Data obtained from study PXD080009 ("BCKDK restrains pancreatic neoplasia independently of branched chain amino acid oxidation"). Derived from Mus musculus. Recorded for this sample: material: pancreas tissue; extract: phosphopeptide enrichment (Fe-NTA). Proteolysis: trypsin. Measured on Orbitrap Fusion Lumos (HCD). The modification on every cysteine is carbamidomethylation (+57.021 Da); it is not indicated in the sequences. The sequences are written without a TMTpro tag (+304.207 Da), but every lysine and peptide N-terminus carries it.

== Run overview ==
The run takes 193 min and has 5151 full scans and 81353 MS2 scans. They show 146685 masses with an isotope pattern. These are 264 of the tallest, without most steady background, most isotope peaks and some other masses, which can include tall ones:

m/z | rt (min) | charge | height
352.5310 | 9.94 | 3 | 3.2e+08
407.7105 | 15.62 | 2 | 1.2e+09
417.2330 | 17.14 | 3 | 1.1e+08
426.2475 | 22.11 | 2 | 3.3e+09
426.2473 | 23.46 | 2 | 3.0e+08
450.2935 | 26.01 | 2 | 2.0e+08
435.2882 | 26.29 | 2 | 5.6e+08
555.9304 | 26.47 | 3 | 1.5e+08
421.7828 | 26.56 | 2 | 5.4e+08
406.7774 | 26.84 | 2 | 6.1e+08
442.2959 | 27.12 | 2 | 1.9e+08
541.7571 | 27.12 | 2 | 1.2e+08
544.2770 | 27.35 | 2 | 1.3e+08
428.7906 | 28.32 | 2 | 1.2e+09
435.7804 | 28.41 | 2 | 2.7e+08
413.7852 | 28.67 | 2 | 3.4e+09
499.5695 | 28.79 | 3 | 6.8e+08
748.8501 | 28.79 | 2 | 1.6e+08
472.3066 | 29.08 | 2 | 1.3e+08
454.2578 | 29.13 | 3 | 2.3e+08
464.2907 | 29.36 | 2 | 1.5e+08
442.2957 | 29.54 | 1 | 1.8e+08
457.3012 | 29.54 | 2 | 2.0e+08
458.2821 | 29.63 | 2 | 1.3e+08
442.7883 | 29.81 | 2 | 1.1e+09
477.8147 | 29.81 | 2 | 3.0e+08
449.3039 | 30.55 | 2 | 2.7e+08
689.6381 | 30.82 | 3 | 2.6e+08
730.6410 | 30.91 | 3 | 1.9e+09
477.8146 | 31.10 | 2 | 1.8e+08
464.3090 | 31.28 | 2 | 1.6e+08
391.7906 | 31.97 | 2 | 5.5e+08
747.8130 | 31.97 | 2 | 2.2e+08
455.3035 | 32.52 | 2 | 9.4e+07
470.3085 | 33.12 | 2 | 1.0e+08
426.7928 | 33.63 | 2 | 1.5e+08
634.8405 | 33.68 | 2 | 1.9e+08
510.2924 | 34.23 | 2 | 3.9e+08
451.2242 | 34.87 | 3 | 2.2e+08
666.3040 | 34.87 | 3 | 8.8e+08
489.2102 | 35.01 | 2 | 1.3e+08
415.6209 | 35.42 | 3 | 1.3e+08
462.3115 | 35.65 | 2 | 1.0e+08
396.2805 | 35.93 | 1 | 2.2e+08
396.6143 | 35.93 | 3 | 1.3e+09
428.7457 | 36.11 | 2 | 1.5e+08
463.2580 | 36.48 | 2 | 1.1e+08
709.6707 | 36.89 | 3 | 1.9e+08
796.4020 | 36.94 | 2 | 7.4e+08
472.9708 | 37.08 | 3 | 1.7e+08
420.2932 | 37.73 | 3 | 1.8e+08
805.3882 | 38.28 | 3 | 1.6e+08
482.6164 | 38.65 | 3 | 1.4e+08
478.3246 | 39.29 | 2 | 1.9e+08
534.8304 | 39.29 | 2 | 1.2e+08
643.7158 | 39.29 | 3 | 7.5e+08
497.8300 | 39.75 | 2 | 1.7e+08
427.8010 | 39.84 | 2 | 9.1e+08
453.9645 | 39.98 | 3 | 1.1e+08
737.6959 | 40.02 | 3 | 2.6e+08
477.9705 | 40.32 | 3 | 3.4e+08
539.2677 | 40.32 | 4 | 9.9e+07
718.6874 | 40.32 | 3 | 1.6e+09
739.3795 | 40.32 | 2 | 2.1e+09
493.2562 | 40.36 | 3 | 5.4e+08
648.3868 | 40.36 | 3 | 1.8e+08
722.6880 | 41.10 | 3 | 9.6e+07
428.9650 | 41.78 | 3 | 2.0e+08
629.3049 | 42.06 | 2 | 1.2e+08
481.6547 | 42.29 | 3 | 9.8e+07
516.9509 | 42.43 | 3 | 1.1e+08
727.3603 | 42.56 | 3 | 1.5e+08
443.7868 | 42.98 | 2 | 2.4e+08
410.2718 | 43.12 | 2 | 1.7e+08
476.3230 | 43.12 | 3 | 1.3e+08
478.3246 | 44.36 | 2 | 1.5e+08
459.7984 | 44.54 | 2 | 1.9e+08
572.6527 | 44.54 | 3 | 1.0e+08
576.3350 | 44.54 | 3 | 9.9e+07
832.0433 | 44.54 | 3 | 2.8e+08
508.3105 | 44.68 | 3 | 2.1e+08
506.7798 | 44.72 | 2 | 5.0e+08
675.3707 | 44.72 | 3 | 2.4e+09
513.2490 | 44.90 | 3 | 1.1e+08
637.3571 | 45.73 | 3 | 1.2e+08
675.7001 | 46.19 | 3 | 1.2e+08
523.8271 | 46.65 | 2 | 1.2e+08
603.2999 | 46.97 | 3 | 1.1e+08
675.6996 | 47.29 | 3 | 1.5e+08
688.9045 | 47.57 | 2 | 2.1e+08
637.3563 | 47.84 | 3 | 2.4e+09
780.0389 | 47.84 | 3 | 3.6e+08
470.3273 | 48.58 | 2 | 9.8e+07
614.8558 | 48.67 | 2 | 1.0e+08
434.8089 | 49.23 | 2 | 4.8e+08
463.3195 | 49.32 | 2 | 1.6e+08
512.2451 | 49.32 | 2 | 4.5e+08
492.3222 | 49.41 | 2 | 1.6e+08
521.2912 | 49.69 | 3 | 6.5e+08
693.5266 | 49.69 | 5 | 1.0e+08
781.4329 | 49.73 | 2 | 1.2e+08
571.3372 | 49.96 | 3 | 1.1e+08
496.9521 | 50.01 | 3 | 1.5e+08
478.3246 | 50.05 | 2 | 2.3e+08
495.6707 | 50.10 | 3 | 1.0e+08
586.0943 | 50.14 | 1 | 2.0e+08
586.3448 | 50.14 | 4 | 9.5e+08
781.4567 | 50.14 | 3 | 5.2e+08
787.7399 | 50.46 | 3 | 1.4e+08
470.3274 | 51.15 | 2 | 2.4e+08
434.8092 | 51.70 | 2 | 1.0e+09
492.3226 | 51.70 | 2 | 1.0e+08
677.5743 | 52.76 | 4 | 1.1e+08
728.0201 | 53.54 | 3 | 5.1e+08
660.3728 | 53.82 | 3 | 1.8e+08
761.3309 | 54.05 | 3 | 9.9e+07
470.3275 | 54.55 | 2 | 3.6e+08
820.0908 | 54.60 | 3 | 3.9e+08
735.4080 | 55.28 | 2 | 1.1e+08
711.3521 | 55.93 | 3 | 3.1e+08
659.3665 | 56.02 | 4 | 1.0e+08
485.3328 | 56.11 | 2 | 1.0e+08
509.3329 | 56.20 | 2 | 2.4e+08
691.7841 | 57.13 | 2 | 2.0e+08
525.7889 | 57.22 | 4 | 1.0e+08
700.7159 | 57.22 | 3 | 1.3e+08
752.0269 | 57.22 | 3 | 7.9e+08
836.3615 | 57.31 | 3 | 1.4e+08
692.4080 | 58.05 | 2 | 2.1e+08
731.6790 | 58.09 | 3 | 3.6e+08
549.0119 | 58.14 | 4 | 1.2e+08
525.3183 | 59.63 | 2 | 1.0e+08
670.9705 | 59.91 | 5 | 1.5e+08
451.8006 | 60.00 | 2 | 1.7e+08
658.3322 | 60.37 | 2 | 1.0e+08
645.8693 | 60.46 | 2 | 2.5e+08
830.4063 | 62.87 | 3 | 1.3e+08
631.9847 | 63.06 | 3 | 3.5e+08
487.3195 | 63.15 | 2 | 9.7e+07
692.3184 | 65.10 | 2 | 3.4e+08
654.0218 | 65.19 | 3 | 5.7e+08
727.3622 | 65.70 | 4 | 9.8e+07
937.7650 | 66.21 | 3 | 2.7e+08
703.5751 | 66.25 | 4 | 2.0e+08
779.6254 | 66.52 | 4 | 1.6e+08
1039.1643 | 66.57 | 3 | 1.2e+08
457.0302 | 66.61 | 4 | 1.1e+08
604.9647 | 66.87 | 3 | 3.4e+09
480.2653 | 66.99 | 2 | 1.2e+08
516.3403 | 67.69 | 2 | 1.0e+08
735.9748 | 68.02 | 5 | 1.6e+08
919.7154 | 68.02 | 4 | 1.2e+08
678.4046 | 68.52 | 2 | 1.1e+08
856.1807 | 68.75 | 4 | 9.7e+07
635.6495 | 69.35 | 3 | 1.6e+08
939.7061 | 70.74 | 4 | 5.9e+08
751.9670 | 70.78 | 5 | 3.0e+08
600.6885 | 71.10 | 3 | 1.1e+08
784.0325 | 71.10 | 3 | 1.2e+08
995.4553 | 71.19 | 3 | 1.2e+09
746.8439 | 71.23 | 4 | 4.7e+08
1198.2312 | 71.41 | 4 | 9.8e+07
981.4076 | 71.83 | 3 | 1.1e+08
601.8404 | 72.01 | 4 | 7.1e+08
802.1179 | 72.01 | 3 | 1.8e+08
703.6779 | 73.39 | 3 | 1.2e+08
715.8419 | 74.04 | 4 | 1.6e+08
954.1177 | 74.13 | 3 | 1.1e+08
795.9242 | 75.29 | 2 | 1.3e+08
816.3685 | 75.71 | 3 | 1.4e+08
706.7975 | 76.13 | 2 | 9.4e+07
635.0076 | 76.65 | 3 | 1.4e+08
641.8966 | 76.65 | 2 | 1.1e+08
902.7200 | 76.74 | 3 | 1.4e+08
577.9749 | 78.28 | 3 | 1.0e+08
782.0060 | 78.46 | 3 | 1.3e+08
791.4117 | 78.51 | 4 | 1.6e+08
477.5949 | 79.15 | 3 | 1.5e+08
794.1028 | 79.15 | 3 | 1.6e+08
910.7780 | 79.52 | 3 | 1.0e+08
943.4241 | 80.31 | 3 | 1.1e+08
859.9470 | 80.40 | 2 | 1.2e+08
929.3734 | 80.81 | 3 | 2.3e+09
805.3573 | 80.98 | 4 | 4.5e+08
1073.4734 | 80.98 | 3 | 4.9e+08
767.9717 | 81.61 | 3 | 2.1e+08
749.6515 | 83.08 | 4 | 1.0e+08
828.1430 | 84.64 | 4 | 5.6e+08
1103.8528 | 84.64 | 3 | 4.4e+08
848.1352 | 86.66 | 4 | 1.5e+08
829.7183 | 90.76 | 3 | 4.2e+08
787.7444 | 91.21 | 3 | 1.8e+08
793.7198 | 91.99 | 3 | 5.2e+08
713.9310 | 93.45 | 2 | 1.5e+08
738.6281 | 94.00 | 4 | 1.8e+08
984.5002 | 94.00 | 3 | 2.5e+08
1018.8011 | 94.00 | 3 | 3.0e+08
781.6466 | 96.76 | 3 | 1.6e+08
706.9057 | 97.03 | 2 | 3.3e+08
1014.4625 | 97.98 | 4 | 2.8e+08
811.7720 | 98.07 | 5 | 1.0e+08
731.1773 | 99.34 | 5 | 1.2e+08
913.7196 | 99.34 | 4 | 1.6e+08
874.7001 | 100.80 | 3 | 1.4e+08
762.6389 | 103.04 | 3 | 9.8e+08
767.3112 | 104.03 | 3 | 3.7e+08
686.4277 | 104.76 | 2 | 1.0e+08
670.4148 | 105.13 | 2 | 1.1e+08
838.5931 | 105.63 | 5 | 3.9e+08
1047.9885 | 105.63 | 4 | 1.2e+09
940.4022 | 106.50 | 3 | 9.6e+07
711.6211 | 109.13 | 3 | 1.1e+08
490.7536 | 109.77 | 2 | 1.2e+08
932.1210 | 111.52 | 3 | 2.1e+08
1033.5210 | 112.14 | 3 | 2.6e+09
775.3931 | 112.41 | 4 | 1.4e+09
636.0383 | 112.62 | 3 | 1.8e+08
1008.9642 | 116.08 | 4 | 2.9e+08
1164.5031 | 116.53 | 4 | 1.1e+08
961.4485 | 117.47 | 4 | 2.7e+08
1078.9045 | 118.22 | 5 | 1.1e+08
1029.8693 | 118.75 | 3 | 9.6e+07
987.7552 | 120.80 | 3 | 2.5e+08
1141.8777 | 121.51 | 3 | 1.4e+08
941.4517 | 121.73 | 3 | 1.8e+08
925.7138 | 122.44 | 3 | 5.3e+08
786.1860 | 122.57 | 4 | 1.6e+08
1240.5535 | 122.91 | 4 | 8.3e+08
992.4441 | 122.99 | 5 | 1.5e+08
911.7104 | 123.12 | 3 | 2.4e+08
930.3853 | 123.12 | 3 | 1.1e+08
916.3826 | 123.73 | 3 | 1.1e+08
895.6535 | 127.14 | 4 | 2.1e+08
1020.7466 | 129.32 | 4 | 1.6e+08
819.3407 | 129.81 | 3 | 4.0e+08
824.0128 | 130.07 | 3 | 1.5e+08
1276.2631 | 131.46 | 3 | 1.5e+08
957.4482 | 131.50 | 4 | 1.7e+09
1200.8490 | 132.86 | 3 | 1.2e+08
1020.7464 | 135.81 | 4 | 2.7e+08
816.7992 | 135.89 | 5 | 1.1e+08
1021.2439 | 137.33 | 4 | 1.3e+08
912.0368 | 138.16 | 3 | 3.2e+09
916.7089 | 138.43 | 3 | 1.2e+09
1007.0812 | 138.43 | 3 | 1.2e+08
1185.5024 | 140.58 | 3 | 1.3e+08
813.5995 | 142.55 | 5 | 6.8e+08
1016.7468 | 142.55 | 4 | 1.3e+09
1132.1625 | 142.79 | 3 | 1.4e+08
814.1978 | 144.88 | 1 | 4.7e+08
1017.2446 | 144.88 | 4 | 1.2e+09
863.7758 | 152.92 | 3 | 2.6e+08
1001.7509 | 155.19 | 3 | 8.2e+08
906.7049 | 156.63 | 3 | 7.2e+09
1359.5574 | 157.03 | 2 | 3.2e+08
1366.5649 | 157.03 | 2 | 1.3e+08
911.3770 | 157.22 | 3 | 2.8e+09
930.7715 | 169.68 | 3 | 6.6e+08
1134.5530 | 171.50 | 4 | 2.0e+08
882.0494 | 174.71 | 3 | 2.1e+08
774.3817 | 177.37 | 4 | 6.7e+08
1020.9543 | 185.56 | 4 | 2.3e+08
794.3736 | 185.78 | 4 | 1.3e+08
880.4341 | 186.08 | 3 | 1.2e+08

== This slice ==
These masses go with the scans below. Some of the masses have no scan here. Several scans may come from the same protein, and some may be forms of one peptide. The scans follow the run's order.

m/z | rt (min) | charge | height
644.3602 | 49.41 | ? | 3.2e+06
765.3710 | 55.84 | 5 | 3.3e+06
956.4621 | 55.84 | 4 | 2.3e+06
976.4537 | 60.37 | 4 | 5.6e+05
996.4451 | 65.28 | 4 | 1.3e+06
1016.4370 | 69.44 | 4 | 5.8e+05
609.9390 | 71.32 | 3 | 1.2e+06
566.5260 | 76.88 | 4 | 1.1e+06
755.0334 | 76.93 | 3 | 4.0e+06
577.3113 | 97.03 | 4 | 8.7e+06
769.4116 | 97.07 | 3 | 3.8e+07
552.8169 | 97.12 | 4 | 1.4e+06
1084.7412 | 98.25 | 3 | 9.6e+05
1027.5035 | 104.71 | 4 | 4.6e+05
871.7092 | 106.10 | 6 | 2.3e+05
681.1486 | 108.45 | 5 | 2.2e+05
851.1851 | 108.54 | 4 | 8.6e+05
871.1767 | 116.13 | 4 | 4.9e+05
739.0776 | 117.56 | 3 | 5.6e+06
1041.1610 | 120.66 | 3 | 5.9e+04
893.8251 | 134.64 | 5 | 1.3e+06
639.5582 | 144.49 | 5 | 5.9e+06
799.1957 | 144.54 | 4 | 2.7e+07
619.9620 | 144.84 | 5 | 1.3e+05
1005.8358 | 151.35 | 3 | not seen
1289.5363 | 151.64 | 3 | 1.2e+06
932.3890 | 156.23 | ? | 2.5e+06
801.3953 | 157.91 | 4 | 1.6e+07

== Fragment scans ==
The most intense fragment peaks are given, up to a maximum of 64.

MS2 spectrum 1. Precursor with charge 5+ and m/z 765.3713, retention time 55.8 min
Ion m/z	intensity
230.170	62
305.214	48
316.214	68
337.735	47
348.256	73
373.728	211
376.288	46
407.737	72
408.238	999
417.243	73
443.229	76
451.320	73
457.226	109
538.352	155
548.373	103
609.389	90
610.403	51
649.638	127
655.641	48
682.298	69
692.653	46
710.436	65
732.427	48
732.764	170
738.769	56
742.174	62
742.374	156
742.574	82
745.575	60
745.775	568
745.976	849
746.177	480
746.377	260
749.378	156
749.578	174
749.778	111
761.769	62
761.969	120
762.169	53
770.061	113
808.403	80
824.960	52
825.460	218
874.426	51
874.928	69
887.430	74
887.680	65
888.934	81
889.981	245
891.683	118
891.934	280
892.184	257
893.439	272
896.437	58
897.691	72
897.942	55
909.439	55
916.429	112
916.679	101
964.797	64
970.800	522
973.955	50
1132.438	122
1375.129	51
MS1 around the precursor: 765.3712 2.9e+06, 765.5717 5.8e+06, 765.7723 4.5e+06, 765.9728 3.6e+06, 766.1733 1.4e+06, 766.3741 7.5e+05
Interpreted peaks:
- 451.320: y1 +K
- 538.352: y2 +S
- 609.389: y3 +A
- 710.436: y4 +T
- 825.460: y13(2+)
- 889.981: y14(2+) +E
- 770.061: y18(3+)
- 808.403: y19(3+) +D
- 909.439: y22(3+) +SSE
- 970.800: y24(3+) +PS
- 316.214: b3(2+) +GLR
- 373.728: b4(2+) +D
- 457.226: b5(2+) +S[Phospho]
- 682.298: b15(3+)
- 408.238: b5-H3PO4(2+)
- 973.955: b15-H3PO4(2+)
- 745.775: precursor-H3PO4(5+)
- 761.769: precursor-H2O(5+)
- 761.969: precursor-NH3(5+)
- 305.214: tag ion
- 745.976: precursor-H3PO4(5+) 13C
- 746.177: precursor-H3PO4(5+) 13C2
- 746.377: precursor-H3PO4(5+) 13C3
- 762.169: precursor-NH3(5+) 13C
Top hit: GLRDS[Phospho]PSSSEDREEDEPSSRPVTSQTASK
Assignment confidence: 0.85
Close rivals: nothing close
Source protein: Torsin-1A-interacting protein 1 (Tor1aip1, Q921T2)

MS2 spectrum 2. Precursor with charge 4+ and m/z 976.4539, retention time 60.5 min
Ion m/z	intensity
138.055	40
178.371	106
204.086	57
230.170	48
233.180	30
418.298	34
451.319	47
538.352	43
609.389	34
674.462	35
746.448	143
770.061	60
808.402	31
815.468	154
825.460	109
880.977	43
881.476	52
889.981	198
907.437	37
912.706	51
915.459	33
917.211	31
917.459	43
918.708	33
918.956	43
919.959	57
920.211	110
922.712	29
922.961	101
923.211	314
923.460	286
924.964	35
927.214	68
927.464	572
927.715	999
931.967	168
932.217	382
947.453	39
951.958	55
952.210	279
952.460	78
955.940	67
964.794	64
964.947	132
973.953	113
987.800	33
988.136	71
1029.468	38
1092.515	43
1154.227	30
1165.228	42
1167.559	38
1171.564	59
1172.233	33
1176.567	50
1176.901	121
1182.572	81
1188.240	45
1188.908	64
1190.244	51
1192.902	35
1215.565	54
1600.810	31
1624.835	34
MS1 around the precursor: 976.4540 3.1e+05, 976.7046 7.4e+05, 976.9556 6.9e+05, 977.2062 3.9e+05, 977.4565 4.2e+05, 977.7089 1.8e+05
Interpreted peaks:
- 451.319: y1 +K
- 538.352: y2 +S
- 609.389: y3 +A
- 825.460: y13(2+)
- 889.981: y14(2+) +E
- 770.061: y18(3+)
- 808.402: y19(3+) +D
- 746.448: b4
- 880.977: y14-H2O(2+)
- 815.468: b5-H3PO4
- 951.958: precursor-H3PO4(4+)
- 881.476: y14-H2O(2+) 13C
Top hit: GLRDS[Phospho]PS[Phospho]SSEDREEDEPSSRPVTSQTASK
Assignment confidence: 0.10
Close rivals: GLRDS[Phospho]PSS[Phospho]SEDREEDEPSSRPVTSQTASK 0.10; GLRDS[Phospho]PSSS[Phospho]EDREEDEPSSRPVTSQTASK 0.10; GLRDS[Phospho]PSSSEDREEDEPSSRPVTS[Phospho]QTASK 0.10
Too few site-determining ions to place the modification firmly.
Source protein: Torsin-1A-interacting protein 1 (Tor1aip1, Q921T2), if the peptide is right

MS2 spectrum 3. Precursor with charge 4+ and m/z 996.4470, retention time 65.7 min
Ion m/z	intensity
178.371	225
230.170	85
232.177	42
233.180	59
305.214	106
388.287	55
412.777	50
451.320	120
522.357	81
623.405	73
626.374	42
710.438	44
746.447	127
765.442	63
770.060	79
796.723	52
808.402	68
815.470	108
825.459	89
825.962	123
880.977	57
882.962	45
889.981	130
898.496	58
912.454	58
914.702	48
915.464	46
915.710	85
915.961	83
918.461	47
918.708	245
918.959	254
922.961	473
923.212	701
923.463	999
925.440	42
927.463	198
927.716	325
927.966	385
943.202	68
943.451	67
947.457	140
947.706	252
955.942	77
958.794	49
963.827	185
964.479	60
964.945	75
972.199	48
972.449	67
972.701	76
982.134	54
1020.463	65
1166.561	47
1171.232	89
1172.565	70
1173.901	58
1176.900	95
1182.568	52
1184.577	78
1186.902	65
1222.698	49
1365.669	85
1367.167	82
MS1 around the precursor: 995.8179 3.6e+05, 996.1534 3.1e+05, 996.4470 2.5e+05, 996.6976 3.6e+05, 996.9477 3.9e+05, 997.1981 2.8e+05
Interpreted peaks:
- 451.320: y1 +K
- 710.438: y4 +TAS
- 1222.698: y9
- 825.459: y13(2+)
- 889.981: y14(2+) +E
- 770.060: y18(3+)
- 808.402: y19(3+) +D
- 746.447: b4
- 880.977: y14-H2O(2+)
- 815.470: b5-H3PO4
- 1166.561: b8-H3PO4
- 305.214: tag ion
- 825.962: y13(2+) 13C
Top hit: GLRDS[Phospho]PSS[Phospho]S[Phospho]EDREEDEPSSRPVTSQTASK
Assignment confidence: 0.35
Close rivals: GLRDS[Phospho]PS[Phospho]SS[Phospho]EDREEDEPSSRPVTSQTASK 0.25; GLRDS[Phospho]PS[Phospho]S[Phospho]SEDREEDEPSSRPVTSQTASK 0.10
Too few site-determining ions to place the modification firmly.
Source protein: Torsin-1A-interacting protein 1 (Tor1aip1, Q921T2), if the peptide is right

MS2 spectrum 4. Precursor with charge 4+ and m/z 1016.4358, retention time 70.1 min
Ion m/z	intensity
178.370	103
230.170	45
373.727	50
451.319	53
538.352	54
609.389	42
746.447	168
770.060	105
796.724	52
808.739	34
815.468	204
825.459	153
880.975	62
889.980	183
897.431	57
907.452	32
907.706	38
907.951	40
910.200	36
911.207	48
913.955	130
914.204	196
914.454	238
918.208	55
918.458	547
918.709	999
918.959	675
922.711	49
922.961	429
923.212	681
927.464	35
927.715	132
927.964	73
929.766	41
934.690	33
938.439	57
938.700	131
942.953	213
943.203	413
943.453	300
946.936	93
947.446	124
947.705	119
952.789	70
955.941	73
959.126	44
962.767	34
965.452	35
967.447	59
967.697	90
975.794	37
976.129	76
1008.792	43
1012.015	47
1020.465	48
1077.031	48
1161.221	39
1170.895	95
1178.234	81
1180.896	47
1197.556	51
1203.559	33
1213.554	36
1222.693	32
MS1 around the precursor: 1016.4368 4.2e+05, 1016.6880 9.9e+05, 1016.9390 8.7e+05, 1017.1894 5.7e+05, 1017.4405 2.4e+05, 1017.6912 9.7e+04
Compared with scan 1, this peptide measures about 239.89 Da heavier. Recurring here: scan 1's b4(2+), y1, y2, y3, y13(2+), y14(2+) and y18(3+).
Interpreted peaks:
- 451.319: y1 +K
- 538.352: y2 +S
- 609.389: y3 +A
- 1222.693: y9
- 825.459: y13(2+)
- 889.980: y14(2+) +E
- 1012.015: y16(2+) +ED
- 770.060: y18(3+) +RE
- 746.447: b4
- 373.727: b4(2+)
- 880.975: y14-H2O(2+)
- 815.468: b5-H3PO4
Top hit: GLRDS[Phospho]PS[Phospho]S[Phospho]S[Phospho]EDREEDEPSSRPVTSQTASK
Assignment confidence: 0.70
Close rivals: nothing close
Source protein: Torsin-1A-interacting protein 1 (Tor1aip1, Q921T2), if the peptide is right

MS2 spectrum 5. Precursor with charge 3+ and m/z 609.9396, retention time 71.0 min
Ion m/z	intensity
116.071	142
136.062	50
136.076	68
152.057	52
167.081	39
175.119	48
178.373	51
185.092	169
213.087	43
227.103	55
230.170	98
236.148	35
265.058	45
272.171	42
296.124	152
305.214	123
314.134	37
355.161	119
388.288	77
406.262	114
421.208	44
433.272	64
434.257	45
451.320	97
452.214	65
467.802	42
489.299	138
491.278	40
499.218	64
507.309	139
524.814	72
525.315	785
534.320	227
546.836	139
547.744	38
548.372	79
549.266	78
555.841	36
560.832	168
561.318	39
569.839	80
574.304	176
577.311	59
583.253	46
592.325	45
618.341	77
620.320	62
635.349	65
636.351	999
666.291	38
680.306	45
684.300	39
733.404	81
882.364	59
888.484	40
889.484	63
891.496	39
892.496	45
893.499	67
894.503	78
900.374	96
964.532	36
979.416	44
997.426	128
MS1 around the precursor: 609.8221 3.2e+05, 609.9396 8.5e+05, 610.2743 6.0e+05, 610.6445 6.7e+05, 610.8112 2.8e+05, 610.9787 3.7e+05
Interpreted peaks:
- 116.071: y1 +P
- 406.262: b1 +T
- 507.309: b2 +T
- 636.351: b3 +E
- 733.404: b4 +P
- 185.092: y2-H3PO4
- 265.058: y2-H2O
- 314.134: y3-H3PO4
- 900.374: y8-H3PO4
- 997.426: y9-H3PO4
- 489.299: b2-H2O
- 618.341: b3-H2O
- 355.161: int. PEQ
- 421.208: int. EPPP
- 452.214: int. PPEQ
- 549.266: int. PPPEQ
- 583.253: int. PPEQM
- 680.306: int. PPPEQM
- 684.300: int. PPEQMT
- 305.214: tag ion
Top hit: TTEPPPEQMTES[Phospho]P
Assignment confidence: 0.98
Close rivals: nothing close
Source protein: Tumor protein D52 (Tpd52, Q62393)

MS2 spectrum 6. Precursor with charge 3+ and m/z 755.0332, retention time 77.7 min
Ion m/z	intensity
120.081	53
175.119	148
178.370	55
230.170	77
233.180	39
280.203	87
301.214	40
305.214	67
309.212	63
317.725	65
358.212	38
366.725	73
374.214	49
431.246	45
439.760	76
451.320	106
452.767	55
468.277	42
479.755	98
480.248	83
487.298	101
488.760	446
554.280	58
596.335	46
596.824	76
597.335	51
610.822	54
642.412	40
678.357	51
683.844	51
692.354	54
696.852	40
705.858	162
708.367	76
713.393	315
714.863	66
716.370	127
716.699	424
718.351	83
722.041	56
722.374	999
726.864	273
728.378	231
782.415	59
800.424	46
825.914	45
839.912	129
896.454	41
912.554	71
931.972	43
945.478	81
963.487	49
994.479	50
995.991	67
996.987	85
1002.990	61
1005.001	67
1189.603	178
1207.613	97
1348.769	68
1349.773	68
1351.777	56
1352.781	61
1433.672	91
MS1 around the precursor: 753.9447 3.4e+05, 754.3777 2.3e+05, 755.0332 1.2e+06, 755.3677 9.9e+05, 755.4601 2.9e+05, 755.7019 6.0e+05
Interpreted peaks:
- 175.119: y1 +R
- 374.214: y3 +AQ
- 487.298: y4 +L
- 713.393: y6 +PE
- 309.212: b2(2+) +RR
- 366.725: b3(2+) +D
- 431.246: b4(2+) +E
- 488.760: b5(2+) +D
- 554.280: b6(2+) +M
- 610.822: b7(2+) +L
- 692.354: b8(2+) +Y
- 782.415: y7-H3PO4
- 945.478: y8-H3PO4
- 1189.603: y10-H3PO4
- 1433.672: y12-H3PO4
- 358.212: b3-NH3(2+)
- 479.755: b5-H2O(2+)
- 480.248: b5-NH3(2+)
- 683.844: b8-NH3(2+)
- 726.864: b9-H3PO4(2+)
- 839.912: b11-H3PO4(2+)
- 896.454: b12-H3PO4(2+)
- 931.972: b13-H3PO4(2+)
- 722.374: precursor-H3PO4(3+)
- 305.214: tag ion
Top hit: RRDEDMLYS[Phospho]PELAQR
Assignment confidence: 0.99
Close rivals: nothing close
Source protein: WW domain-binding protein 11 (Wbp11, Q923D5)

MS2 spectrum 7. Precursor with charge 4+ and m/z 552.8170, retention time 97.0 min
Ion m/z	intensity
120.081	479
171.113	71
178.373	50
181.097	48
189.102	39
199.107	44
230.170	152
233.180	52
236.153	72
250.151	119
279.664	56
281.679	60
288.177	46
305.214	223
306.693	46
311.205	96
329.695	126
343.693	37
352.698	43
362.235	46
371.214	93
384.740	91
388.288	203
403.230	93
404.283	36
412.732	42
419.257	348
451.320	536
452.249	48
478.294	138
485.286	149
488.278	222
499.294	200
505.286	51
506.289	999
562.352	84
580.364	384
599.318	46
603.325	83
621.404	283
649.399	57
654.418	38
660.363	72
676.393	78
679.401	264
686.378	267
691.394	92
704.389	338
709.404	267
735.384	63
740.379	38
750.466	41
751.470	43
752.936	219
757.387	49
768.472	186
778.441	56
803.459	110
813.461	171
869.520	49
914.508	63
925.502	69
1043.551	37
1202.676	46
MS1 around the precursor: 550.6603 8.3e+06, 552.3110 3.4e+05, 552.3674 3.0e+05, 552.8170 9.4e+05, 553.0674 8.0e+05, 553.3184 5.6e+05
Interpreted peaks:
- 451.320: y1 +K
- 580.364: y2 +E
- 709.404: y3 +E
- 925.502: y5 +S[Dehydrated]F
- 679.401: y6(2+) +K
- 752.936: y7(2+) +F
- 803.459: y8(2+) +T
- 419.257: b1 +N
- 506.289: b2 +S
- 704.389: b4 +PT
- 562.352: y2-H2O
- 281.679: y2-H2O(2+)
- 691.394: y3-H2O
- 488.278: b2-H2O
- 686.378: b4-H2O
- 478.294: a2
- 676.393: a4
- 171.113: int. PT-CO
- 181.097: int. PT-H2O
- 199.107: int. PT
- 649.399: int. FKS[Dehydrated]
- 778.441: int. KS[Dehydrated]FE
- 120.081: imm. F
- 305.214: tag ion
Top hit: NSPTFKS[Dehydrated]FEEK
Assignment confidence: 0.85
Close rivals: nothing close
Source protein: Tumor protein D52 (Tpd52, Q62393)

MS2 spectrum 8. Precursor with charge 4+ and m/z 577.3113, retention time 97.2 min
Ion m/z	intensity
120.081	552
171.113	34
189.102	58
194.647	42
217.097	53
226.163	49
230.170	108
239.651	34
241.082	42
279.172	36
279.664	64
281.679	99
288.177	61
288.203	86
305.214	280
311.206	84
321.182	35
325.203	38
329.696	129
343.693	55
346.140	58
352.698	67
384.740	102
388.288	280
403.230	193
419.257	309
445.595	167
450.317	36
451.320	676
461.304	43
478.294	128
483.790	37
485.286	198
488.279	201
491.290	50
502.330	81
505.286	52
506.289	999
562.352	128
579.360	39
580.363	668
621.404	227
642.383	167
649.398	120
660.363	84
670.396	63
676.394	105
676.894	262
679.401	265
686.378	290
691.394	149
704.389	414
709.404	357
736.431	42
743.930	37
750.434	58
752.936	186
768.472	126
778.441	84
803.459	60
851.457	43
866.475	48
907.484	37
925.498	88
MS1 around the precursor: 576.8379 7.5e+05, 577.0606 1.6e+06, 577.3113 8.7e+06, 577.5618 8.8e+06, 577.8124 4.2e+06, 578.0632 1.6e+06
Compared with scan 7, the neutral mass is about 97.98 Da heavier. The peaks in common include that scan's b1, b2, b4, y1, y2 and y3.
Interpreted peaks:
- 451.320: y1 +K
- 226.163: y1(2+)
- 580.363: y2 +E
- 709.404: y3 +E
- 419.257: b1 +N
- 506.289: b2 +S
- 704.389: b4 +PT
- 851.457: b5 +F
- 642.383: b6(2+) +K
- 562.352: y2-H2O
- 281.679: y2-H2O(2+)
- 691.394: y3-H2O
- 925.498: y5-H3PO4
- 679.401: y6-H3PO4(2+)
- 752.936: y7-H3PO4(2+)
- 803.459: y8-H3PO4(2+)
- 488.279: b2-H2O
- 686.378: b4-H2O
- 676.894: b7-H3PO4(2+)
- 750.434: b8-H3PO4(2+)
- 478.294: a2
- 676.394: a4
- 120.081: imm. F
- 305.214: tag ion
Top hit: NSPTFKS[Phospho]FEEK
Assignment confidence: 0.99
Close rivals: nothing close
Source protein: Tumor protein D52 (Tpd52, Q62393)

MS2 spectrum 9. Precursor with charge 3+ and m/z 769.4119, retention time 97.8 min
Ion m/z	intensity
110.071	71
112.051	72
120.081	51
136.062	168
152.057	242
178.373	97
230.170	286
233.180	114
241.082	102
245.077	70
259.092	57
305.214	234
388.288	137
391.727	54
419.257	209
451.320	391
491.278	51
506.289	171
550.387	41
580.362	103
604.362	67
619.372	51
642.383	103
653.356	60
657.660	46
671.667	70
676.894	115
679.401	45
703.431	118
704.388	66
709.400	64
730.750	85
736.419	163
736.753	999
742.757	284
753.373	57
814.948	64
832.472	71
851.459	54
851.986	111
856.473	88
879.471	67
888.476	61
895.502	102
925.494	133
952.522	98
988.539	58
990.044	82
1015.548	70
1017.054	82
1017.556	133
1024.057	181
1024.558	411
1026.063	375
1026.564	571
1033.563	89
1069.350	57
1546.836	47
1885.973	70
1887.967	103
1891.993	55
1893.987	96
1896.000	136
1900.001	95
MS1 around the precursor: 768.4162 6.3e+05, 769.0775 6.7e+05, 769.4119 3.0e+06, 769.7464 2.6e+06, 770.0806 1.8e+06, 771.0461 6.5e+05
The same neutral mass as scan 8, at another charge. Shared peaks include that scan's b1, b2, b4, b5, b6(2+), y1, y2 and y3.
Interpreted peaks:
- 451.320: y1 +K
- 580.362: y2 +E
- 709.400: y3 +E
- 856.473: y4 +F
- 1887.967: y10
- 419.257: b1 +N
- 506.289: b2 +S
- 704.388: b4 +PT
- 851.459: b5 +F
- 642.383: b6(2+) +K
- 925.494: y5-H3PO4
- 679.401: y6-H3PO4(2+)
- 851.986: y9-H3PO4(2+)
- 895.502: y10-H3PO4(2+)
- 676.894: b7-H3PO4(2+)
- 814.948: b9-H3PO4(2+)
- 879.471: b10-H3PO4(2+)
- 736.753: precursor-H3PO4(3+)
- 120.081: imm. F
- 305.214: tag ion
Top hit: NSPTFKS[Phospho]FEEK
Assignment confidence: 0.99
Close rivals: nothing close
Source protein: Tumor protein D52 (Tpd52, Q62393)

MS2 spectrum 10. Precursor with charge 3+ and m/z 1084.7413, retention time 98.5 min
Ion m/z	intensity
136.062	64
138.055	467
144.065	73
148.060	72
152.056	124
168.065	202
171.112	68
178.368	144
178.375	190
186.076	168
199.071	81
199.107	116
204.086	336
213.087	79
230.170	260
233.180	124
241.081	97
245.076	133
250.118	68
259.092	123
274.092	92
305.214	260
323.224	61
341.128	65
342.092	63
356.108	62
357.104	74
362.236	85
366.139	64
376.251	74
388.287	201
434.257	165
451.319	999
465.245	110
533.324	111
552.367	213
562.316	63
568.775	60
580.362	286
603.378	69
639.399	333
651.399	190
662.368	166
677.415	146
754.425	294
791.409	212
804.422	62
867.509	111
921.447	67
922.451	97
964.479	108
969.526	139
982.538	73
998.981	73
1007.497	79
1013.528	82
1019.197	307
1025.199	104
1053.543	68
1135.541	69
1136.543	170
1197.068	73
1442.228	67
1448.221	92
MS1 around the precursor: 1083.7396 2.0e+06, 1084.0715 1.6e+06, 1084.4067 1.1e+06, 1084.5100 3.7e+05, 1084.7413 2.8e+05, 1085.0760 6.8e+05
Interpreted peaks:
- 451.319: y1 +K
- 580.362: y2 +E
- 651.399: y3 +A
- 434.257: b1 +E
- 533.324: b2 +V
- 662.368: b3 +E
- 791.409: b4 +E
- 1007.497: b6-H3PO4
- 1136.543: b7-H3PO4
- 305.214: tag ion
Top hit: EVEEFS[Phospho]EEEDADDS[Phospho]DDS[Phospho]EAEK
Assignment confidence: 0.95
Close rivals: nothing close
Source protein: WW domain-binding protein 11 (Wbp11, Q923D5)

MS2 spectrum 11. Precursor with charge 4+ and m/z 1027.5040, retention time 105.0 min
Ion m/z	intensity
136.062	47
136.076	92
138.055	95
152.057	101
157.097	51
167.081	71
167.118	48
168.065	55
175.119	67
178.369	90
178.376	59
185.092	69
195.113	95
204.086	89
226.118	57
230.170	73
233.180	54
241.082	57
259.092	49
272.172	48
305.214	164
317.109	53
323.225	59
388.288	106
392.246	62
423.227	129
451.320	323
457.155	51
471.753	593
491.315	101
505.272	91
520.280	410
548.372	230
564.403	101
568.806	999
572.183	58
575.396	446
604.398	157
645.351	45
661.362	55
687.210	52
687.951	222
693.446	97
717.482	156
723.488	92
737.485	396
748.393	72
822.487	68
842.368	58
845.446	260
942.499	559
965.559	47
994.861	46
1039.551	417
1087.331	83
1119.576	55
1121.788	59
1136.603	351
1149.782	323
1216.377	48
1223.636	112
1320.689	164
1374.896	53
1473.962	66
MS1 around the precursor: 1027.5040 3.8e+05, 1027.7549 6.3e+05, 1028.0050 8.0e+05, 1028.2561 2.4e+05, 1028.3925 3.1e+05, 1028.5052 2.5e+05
Interpreted peaks:
- 175.119: y1 +R
- 505.272: y5
- 661.362: y7 +GV
- 748.393: y8 +S
- 845.446: y9 +P
- 423.227: y9(2+)
- 942.499: y10 +P
- 471.753: y10(2+)
- 1039.551: y11 +P
- 520.280: y11(2+)
- 1136.603: y12 +P
- 568.806: y12(2+)
- 1223.636: y13 +S
- 1320.689: y14 +P
- 392.246: b1 +S
- 491.315: b2 +V
- 604.398: b3 +L
- 717.482: b4 +L
- 1149.782: b5 +K
- 575.396: b5(2+)
- 1374.896: b7 +PQ
- 687.951: b7(2+)
- 1473.962: b8 +V
- 737.485: b8(2+)
- 965.559: b12(2+)
- 1119.576: y12-NH3
- 1121.788: a5
- 157.097: int. GV
- 167.081: int. PS-H2O
- 167.118: int. PP-CO
- 185.092: int. PS
- 195.113: int. PP
- 226.118: int. PQ
- 457.155: int. PEDD
- 572.183: int. PEDDD
- 687.210: int. PEDDDD
- 305.214: tag ion
Top hit: SVLLKPQVPEDDDDS[Phospho]DTDEPSPPPPSGVATSAR
Assignment confidence: 0.70
Close rivals: SVLLKPQVPEDDDDSDT[Phospho]DEPSPPPPSGVATSAR 0.30
Too few site-determining ions to place the modification firmly.
Source protein: MLX-interacting protein (Mlxip, Q2VPU4)

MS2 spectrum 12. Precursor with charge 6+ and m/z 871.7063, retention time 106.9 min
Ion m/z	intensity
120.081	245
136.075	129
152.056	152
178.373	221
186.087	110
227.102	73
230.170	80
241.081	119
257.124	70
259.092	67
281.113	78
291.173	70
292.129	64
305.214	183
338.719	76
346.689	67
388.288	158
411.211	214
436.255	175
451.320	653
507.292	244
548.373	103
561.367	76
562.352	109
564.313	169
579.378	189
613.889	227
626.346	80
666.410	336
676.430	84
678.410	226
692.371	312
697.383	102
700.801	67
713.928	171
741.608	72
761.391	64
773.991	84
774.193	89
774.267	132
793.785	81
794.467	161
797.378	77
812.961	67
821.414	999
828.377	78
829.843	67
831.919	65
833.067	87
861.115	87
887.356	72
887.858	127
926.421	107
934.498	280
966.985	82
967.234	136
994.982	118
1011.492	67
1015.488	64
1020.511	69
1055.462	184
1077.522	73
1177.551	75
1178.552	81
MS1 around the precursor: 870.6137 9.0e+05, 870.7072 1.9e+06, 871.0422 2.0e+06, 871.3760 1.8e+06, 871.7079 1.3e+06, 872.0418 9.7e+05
Interpreted peaks:
- 451.320: y1 +K
- 579.378: y2 +Q
- 666.410: y3 +S
- 794.467: y4 +Q
- 613.889: y5(2+) +K
- 678.410: y6(2+) +E
- 713.928: y7(2+) +A
- 436.255: b1 +M
- 507.292: b2 +A
- 564.313: b3 +G
- 692.371: b4 +Q
- 821.414: b5 +E
- 934.498: b6 +I
- 994.982: b15(2+)
- 561.367: y2-H2O
- 562.352: y2-NH3
- 812.961: y9-H3PO4(2+)
- 1011.492: y12-H3PO4(2+)
- 186.087: int. GQ
- 227.102: int. PE
- 241.081: int. EE-H2O
- 257.124: int. AGQ
- 259.092: int. EE
- 120.081: imm. F
- 305.214: tag ion
Top hit: MAGQEIPEEGREVEEFS[Phospho]EEEDADDS[Phospho]DDS[Phospho]EAEKQSQK
Assignment confidence: 0.70
Close rivals: nothing close
Source protein: WW domain-binding protein 11 (Wbp11, Q923D5), if the peptide is right

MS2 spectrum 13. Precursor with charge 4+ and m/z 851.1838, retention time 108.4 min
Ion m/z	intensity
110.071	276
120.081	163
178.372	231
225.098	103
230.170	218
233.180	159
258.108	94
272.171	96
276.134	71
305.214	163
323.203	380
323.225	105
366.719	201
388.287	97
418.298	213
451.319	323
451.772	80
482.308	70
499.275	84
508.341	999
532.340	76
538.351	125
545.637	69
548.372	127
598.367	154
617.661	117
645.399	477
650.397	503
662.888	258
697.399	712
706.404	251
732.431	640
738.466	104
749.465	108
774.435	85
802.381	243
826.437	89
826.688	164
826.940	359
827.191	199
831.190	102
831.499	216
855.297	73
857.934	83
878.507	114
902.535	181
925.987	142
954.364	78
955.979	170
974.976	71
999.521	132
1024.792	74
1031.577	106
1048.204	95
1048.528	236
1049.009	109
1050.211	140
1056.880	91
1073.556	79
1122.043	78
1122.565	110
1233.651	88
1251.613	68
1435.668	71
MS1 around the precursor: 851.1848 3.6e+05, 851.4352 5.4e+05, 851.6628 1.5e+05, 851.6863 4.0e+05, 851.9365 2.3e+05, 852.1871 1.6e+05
Interpreted peaks:
- 451.319: y1 +K
- 508.341: y2 +G
- 645.399: y3 +H
- 323.203: y3(2+)
- 732.431: y4 +S
- 366.719: y4(2+)
- 831.499: y5 +V
- 902.535: y6 +A
- 451.772: y6(2+)
- 1031.577: y7 +E
- 955.979: y15(2+)
- 418.298: b1 +I
- 532.340: b2 +N
- 706.404: b4 +SS
- 598.367: b6(2+) +GK
- 662.888: b7(2+) +E
- 974.976: b13(2+)
- 1122.043: b15(2+) +FF
- 697.399: b8-H3PO4(2+)
- 774.435: b10-H3PO4(2+)
- 857.934: b11-H2O(2+)
- 925.987: b13-H3PO4(2+)
- 999.521: b14-H3PO4(2+)
- 826.688: precursor-H3PO4(4+)
- 225.098: int. SH
- 258.108: int. QE
- 276.134: int. FQ
- 110.071: imm. H
- 120.081: imm. F
- 305.214: tag ion
- 826.940: precursor-H3PO4(4+) 13C
- 827.191: precursor-H3PO4(4+) 13C2
Top hit: INSSGKES[Phospho]PGSSEFFQEAVSHGK
Assignment confidence: 0.99
Close rivals: nothing close
Source protein: Mesoderm induction early response protein 1 (Mier1, Q5UAK0)

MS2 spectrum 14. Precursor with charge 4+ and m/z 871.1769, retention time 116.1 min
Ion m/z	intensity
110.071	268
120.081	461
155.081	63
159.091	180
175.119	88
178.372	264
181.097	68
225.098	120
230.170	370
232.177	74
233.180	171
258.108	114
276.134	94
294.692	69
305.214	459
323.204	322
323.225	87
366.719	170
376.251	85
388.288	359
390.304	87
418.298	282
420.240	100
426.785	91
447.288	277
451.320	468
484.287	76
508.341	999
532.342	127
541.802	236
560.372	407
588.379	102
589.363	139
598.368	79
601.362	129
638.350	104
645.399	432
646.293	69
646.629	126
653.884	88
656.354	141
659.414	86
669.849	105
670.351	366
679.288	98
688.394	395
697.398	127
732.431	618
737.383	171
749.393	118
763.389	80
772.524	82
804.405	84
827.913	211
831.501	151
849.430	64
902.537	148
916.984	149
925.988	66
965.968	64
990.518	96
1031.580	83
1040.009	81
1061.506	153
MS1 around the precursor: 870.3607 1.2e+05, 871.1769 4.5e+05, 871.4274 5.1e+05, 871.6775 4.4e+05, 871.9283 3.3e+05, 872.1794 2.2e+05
Relative to scan 13, this peptide measures about 79.97 Da heavier. Shared peaks include scan 13's y2, y3, y3(2+), y4, y4(2+), y5, y6 and y7. Shifted by that mass, divided by the ion's charge: that scan's b6(2+) to 638.350.
Interpreted peaks:
- 451.320: y1 +K
- 508.341: y2 +G
- 645.399: y3 +H
- 323.204: y3(2+)
- 732.431: y4 +S
- 366.719: y4(2+)
- 831.501: y5 +V
- 902.537: y6 +A
- 1031.580: y7 +E
- 418.298: b1 +I
- 532.342: b2 +N
- 638.350: b6(2+)
- 601.362: b3-H3PO4
- 688.394: b4-H3PO4
- 589.363: b6-H3PO4(2+)
- 653.884: b7-H3PO4(2+)
- 737.383: b8-H3PO4(2+)
- 965.968: b13-H3PO4(2+)
- 390.304: a1
- 155.081: int. PG
- 225.098: int. SH
- 258.108: int. QE
- 276.134: int. FQ
- 110.071: imm. H
- 120.081: imm. F
- 305.214: tag ion
Top hit: INS[Phospho]SGKES[Phospho]PGSSEFFQEAVSHGK
Assignment confidence: 0.60
Close rivals: INSS[Phospho]GKES[Phospho]PGSSEFFQEAVSHGK 0.10; INS[Phospho]SGKESPGSS[Phospho]EFFQEAVSHGK 0.10; INS[Phospho]SGKESPGS[Phospho]SEFFQEAVSHGK 0.10
Too few site-determining ions to place the modification firmly.
Source protein: Mesoderm induction early response protein 1 (Mier1, Q5UAK0)

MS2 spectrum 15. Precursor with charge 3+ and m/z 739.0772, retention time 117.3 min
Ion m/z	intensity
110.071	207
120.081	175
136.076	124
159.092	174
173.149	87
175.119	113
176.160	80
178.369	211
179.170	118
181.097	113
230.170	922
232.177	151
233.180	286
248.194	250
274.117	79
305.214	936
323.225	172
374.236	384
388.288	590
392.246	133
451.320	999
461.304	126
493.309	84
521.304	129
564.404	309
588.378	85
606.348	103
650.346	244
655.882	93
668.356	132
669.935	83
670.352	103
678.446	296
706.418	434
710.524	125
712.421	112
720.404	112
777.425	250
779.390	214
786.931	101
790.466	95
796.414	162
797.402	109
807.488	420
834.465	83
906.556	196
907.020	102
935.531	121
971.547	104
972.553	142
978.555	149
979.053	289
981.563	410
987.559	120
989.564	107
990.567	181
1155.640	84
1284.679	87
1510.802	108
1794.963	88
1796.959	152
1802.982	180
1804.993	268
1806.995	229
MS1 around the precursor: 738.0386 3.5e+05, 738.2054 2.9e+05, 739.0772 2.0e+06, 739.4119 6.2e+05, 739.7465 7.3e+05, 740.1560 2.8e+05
Interpreted peaks:
- 451.320: y1 +K
- 564.404: y2 +L
- 678.446: y3 +N
- 807.488: y4 +E
- 906.556: y5 +V
- 669.935: y6(2+) +K
- 790.466: y4-NH3
- 521.304: b2-H3PO4
- 650.346: b3-H3PO4
- 779.390: b4-H3PO4
- 606.348: b5-H3PO4(2+)
- 655.882: b6-H3PO4(2+)
- 720.404: b7-H3PO4(2+)
- 777.425: b8-H3PO4(2+)
- 706.418: precursor-H3PO4(3+)
- 120.081: imm. F
- 305.214: tag ion
Top hit: S[Phospho]FEEKVENLK
Assignment confidence: 0.99
Close rivals: nothing close
Source protein: Tumor protein D52 (Tpd52, Q62393)

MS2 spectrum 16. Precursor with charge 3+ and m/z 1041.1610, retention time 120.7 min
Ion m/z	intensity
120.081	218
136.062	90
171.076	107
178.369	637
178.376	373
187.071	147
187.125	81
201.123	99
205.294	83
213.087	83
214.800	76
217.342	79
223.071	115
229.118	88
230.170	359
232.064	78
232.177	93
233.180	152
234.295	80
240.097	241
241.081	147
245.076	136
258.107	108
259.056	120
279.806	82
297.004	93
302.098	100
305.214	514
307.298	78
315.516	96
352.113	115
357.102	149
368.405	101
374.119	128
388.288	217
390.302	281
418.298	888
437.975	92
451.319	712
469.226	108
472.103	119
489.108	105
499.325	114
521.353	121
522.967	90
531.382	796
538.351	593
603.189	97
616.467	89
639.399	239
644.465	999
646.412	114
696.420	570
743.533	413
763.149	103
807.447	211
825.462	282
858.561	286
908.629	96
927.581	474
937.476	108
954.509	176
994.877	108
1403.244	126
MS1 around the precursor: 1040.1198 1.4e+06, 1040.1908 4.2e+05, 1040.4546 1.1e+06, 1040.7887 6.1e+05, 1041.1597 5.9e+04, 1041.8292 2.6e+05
Interpreted peaks: -
Top hit: no reliable match

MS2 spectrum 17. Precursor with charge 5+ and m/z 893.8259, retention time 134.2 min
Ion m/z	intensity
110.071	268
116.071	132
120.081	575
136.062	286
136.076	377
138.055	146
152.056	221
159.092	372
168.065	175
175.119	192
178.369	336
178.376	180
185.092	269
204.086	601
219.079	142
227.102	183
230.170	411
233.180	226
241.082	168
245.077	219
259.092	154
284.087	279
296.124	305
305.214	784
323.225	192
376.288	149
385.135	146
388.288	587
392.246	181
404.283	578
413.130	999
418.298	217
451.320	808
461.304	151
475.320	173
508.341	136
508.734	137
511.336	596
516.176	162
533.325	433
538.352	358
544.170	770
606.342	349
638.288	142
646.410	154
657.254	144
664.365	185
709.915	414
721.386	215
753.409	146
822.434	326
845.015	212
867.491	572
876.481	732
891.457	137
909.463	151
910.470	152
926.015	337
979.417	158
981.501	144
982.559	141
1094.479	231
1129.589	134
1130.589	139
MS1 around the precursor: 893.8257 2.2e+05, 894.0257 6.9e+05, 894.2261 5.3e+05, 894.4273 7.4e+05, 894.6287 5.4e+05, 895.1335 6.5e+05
Interpreted peaks:
- 116.071: y1 +P
- 404.283: b1 +V
- 461.304: b2 +G
- 511.336: b5(2+) +GAK
- 709.915: b10(2+)
- 876.481: b13(2+) +FGE
- 926.015: b14(2+) +V
- 982.559: b15(2+) +L
- 185.092: y2-H3PO4
- 1094.479: y10-H3PO4
- 376.288: a1
- 120.081: imm. F
- 305.214: tag ion
Top hit: VGGAKPAGGDFGEVLNSTANATSTMTTEPPPEQMTES[Phospho]P
Assignment confidence: 0.60
Close rivals: VGGAKPAGGDFGEVLNSTANATSTMTTEPPPEQMT[Phospho]ESP 0.05; VGGAKPAGGDFGEVLNSTANATS[Phospho]TMTTEPPPEQMTESP 0.05
Too few site-determining ions to place the modification firmly.
Source protein: Tumor protein D52 (Tpd52, Q62393), if the peptide is right

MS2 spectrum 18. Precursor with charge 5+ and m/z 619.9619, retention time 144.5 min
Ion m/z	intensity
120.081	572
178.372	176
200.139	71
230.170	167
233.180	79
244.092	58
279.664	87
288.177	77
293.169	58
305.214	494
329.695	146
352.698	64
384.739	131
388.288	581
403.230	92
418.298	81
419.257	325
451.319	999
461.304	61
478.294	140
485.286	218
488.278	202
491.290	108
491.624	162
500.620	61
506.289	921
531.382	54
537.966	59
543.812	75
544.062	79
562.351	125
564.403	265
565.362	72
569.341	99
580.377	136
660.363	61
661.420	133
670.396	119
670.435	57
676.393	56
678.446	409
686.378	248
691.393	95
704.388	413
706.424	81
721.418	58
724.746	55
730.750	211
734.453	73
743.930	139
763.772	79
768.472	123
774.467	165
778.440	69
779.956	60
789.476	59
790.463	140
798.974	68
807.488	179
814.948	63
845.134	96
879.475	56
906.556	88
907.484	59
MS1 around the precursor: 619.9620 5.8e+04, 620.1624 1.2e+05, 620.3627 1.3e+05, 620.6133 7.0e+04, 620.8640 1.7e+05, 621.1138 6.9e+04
Relative to scan 7, this peptide measures about 887.53 Da heavier. The peaks in common include scan 7's b1, b2, b4 and y1.
Interpreted peaks:
- 451.319: y1 +K
- 564.403: y2 +L
- 678.446: y3 +N
- 807.488: y4 +E
- 906.556: y5 +V
- 734.453: y7(2+) +EK
- 798.974: y8(2+) +E
- 419.257: b1 +N
- 506.289: b2 +S
- 704.388: b4 +PT
- 814.948: b9(2+)
- 879.475: b10(2+) +E
- 730.750: b11(3+) +K
- 763.772: b12(3+) +V
- 661.420: y3-NH3
- 789.476: y4-H2O
- 790.463: y4-NH3
- 488.278: b2-H2O
- 686.378: b4-H2O
- 478.294: a2
- 676.393: a4
- 244.092: int. EN
- 562.351: int. EK
- 580.377: int. FK
- 691.393: int. EEK
- 778.440: int. KS[Dehydrated]FE
- 120.081: imm. F
- 305.214: tag ion
Top hit: NSPTFKS[Dehydrated]FEEKVENLK
Assignment confidence: 0.75
Close rivals: NSPT[Dehydrated]FKSFEEKVENLK 0.05
Too few site-determining ions to place the modification firmly.
Source protein: Tumor protein D52 (Tpd52, Q62393), if the peptide is right

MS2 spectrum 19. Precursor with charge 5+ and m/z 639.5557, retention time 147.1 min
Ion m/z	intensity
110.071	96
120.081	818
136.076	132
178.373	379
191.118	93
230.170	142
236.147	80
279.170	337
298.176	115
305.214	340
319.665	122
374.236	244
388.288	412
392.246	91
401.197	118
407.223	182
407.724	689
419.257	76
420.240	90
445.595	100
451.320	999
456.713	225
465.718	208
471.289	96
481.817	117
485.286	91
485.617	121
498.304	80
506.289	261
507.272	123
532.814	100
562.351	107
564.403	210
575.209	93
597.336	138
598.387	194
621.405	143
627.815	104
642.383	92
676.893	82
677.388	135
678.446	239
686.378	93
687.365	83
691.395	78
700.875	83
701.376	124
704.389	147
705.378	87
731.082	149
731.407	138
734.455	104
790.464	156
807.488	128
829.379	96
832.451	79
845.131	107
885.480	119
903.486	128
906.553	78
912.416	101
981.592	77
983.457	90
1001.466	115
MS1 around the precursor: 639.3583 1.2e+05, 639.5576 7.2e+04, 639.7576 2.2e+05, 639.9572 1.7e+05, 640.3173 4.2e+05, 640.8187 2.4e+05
Compared with scan 8, this peptide measures about 887.53 Da heavier. Recurring here: scan 8's b1, b2, b4, b6(2+) and y1.
Interpreted peaks:
- 451.320: y1 +K
- 564.403: y2 +L
- 678.446: y3 +N
- 807.488: y4 +E
- 906.553: y5 +V
- 734.455: y7(2+) +EK
- 419.257: b1 +N
- 506.289: b2 +S
- 704.389: b4 +PT
- 642.383: b6(2+) +FK
- 790.464: y4-NH3
- 686.378: b4-H2O
- 687.365: b4-NH3
- 676.893: b7-H3PO4(2+)
- 691.395: int. EEK
- 120.081: imm. F
- 305.214: tag ion
Top hit: NSPTFKS[Phospho]FEEKVENLK
Assignment confidence: 0.98
Close rivals: nothing close
Source protein: Tumor protein D52 (Tpd52, Q62393)

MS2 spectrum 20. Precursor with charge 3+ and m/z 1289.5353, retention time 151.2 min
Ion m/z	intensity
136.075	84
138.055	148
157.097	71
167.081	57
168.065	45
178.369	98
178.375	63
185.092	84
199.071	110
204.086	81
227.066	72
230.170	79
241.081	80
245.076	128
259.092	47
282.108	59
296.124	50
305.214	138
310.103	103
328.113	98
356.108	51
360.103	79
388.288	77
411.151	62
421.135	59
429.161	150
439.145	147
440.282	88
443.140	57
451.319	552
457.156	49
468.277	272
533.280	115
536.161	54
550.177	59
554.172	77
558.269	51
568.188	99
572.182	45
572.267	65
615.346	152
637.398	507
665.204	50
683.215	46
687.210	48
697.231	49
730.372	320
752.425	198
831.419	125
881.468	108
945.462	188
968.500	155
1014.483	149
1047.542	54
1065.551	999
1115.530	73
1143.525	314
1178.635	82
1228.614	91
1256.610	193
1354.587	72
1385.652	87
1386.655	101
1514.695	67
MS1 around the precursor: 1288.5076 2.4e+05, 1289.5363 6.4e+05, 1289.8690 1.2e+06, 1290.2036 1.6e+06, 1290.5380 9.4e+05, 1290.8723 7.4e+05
Interpreted peaks:
- 451.319: y1 +K
- 637.398: y2 +W
- 752.425: y3 +D
- 881.468: y4 +E
- 968.500: y5 +S
- 1065.551: y6 +P
- 533.280: y6(2+)
- 1178.635: y7 +I
- 468.277: b1 +Y
- 615.346: b2 +F
- 730.372: b3 +D
- 831.419: b4 +T
- 945.462: b5 +N
- 1354.587: b8 +S[Phospho]EI
- 1047.542: y6-H2O
- 1014.483: b6-H3PO4
- 1143.525: b7-H3PO4
- 1256.610: b8-H3PO4
- 1385.652: b9-H3PO4
- 1514.695: b10-H3PO4
- 440.282: a1
- 157.097: int. PS-CO
- 167.081: int. PS-H2O
- 185.092: int. PS
- 227.066: int. ED-H2O
- 241.081: int. EE-H2O
- 245.076: int. ED
- 259.092: int. EE
- 360.103: int. DED
- 429.161: int. PSED
- 136.075: imm. Y
- 305.214: tag ion
- 1386.655: b9-H3PO4 13C
Top hit: YFDTNS[Phospho]EIEEES[Phospho]EEDEDYIPSEDWK
Assignment confidence: 0.65
Close rivals: YFDTNS[Phospho]EIEEESEEDEDY[Phospho]IPSEDWK 0.35
Too few site-determining ions to place the modification firmly.
Source protein: Mesoderm induction early response protein 1 (Mier1, Q5UAK0)

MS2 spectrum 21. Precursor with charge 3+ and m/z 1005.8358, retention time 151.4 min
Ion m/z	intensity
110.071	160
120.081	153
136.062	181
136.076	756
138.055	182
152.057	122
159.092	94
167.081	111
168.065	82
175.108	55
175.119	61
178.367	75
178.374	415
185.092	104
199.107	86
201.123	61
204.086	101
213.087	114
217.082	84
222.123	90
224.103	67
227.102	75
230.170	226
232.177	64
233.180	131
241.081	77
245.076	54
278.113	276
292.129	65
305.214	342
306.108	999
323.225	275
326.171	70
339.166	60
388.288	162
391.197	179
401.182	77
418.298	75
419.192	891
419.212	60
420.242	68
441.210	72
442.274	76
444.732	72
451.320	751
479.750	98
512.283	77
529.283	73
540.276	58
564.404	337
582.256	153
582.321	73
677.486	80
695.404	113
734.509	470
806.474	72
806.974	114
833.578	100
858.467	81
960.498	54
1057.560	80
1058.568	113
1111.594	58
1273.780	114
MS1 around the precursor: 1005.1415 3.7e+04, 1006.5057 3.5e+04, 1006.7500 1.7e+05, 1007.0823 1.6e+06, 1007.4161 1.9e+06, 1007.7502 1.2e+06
Interpreted peaks: -
Top hit: unassigned

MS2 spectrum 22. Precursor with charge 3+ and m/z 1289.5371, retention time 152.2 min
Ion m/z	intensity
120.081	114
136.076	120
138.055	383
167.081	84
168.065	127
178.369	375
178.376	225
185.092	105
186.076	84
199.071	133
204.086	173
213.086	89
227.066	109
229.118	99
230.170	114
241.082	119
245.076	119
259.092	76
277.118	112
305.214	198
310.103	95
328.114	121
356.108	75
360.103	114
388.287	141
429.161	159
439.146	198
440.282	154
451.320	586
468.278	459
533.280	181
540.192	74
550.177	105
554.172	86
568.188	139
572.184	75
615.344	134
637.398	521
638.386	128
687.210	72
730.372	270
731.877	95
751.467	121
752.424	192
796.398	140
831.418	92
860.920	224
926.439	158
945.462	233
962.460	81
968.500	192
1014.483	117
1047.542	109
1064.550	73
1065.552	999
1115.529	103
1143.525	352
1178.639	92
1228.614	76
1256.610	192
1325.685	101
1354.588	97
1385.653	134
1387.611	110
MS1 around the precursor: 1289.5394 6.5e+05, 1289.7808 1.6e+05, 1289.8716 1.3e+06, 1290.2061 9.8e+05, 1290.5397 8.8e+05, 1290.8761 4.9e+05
Interpreted peaks:
- 451.320: y1 +K
- 637.398: y2 +W
- 752.424: y3 +D
- 968.500: y5 +SE
- 1065.552: y6 +P
- 533.280: y6(2+)
- 1178.639: y7 +I
- 468.278: b1 +Y
- 615.344: b2 +F
- 730.372: b3 +D
- 831.418: b4 +T
- 945.462: b5 +N
- 1354.588: b8 +S[Phospho]EI
- 1047.542: y6-H2O
- 1014.483: b6-H3PO4
- 1143.525: b7-H3PO4
- 1256.610: b8-H3PO4
- 1385.653: b9-H3PO4
- 440.282: a1
- 167.081: int. PS-H2O
- 185.092: int. PS
- 227.066: int. ED-H2O
- 241.082: int. EE-H2O
- 245.076: int. ED
- 259.092: int. EE
- 360.103: int. DED
- 429.161: int. PSED
- 120.081: imm. F
- 136.076: imm. Y
- 305.214: tag ion
Top hit: YFDTNS[Phospho]EIEEES[Phospho]EEDEDYIPSEDWK
Assignment confidence: 0.60
Close rivals: YFDTNS[Phospho]EIEEESEEDEDY[Phospho]IPSEDWK 0.40
Too few site-determining ions to place the modification firmly.
Source protein: Mesoderm induction early response protein 1 (Mier1, Q5UAK0)

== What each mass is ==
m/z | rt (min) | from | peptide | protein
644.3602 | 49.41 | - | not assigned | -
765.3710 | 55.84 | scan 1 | GLRDS[Phospho]PSSSEDREEDEPSSRPVTSQTASK | Tor1aip1
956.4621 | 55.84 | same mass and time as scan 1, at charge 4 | GLRDS[Phospho]PSSSEDREEDEPSSRPVTSQTASK | Tor1aip1
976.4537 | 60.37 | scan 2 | GLRDS[Phospho]PS[Phospho]SSEDREEDEPSSRPVTSQTASK (only a guess) | Tor1aip1, if the peptide is right
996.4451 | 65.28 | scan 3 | GLRDS[Phospho]PSS[Phospho]S[Phospho]EDREEDEPSSRPVTSQTASK (only a guess) | Tor1aip1, if the peptide is right
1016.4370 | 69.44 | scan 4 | GLRDS[Phospho]PS[Phospho]S[Phospho]S[Phospho]EDREEDEPSSRPVTSQTASK (uncertain) | Tor1aip1, if the peptide is right
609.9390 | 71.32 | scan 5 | TTEPPPEQMTES[Phospho]P | Tpd52
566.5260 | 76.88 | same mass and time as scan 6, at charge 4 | RRDEDMLYS[Phospho]PELAQR | Wbp11
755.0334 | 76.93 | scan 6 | RRDEDMLYS[Phospho]PELAQR | Wbp11
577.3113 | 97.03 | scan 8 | NSPTFKS[Phospho]FEEK | Tpd52
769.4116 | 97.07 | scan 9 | NSPTFKS[Phospho]FEEK | Tpd52
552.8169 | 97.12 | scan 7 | NSPTFKS[Dehydrated]FEEK | Tpd52
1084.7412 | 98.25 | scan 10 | EVEEFS[Phospho]EEEDADDS[Phospho]DDS[Phospho]EAEK | Wbp11
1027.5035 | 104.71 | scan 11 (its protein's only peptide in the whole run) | SVLLKPQVPEDDDDS[Phospho]DTDEPSPPPPSGVATSAR (site uncertain) | Mlxip (rests on one peptide)
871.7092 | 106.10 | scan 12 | MAGQEIPEEGREVEEFS[Phospho]EEEDADDS[Phospho]DDS[Phospho]EAEKQSQK (uncertain) | Wbp11, if the peptide is right
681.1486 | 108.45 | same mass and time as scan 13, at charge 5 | INSSGKES[Phospho]PGSSEFFQEAVSHGK | Mier1
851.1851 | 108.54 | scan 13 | INSSGKES[Phospho]PGSSEFFQEAVSHGK | Mier1
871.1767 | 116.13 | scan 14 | INS[Phospho]SGKES[Phospho]PGSSEFFQEAVSHGK (site uncertain) | Mier1
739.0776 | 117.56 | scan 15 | S[Phospho]FEEKVENLK | Tpd52
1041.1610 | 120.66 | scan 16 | not assigned | -
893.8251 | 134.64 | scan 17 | VGGAKPAGGDFGEVLNSTANATSTMTTEPPPEQMTES[Phospho]P (uncertain) | Tpd52, if the peptide is right
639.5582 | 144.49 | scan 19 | NSPTFKS[Phospho]FEEKVENLK | Tpd52
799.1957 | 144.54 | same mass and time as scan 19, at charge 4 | NSPTFKS[Phospho]FEEKVENLK | Tpd52
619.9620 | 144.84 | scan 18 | NSPTFKS[Dehydrated]FEEKVENLK (uncertain) | Tpd52, if the peptide is right
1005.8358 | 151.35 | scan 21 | not assigned | -
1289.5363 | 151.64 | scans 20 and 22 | YFDTNS[Phospho]EIEEES[Phospho]EEDEDYIPSEDWK (site uncertain) | Mier1
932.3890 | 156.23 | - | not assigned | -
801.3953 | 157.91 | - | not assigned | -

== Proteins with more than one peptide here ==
- Scans 5, 7, 8, 9, 15 and 19: 4 peptides of Tumor protein D52 (Tpd52, Q62393). These scans cover residues 169-184 and 212-224 of its 224 residues. Scans 17 and 18 may belong here too.
- Scans 6 and 10: 2 peptides of WW domain-binding protein 11 (Wbp11, Q923D5). These scans cover residues 229-243 and 348-368 of its 641 residues. Scan 12 may belong here too.
- Scans 13, 14, 20 and 22: 2 peptides of Mesoderm induction early response protein 1 (Mier1, Q5UAK0). These scans cover residues 154-178 and 480-502 of its 511 residues.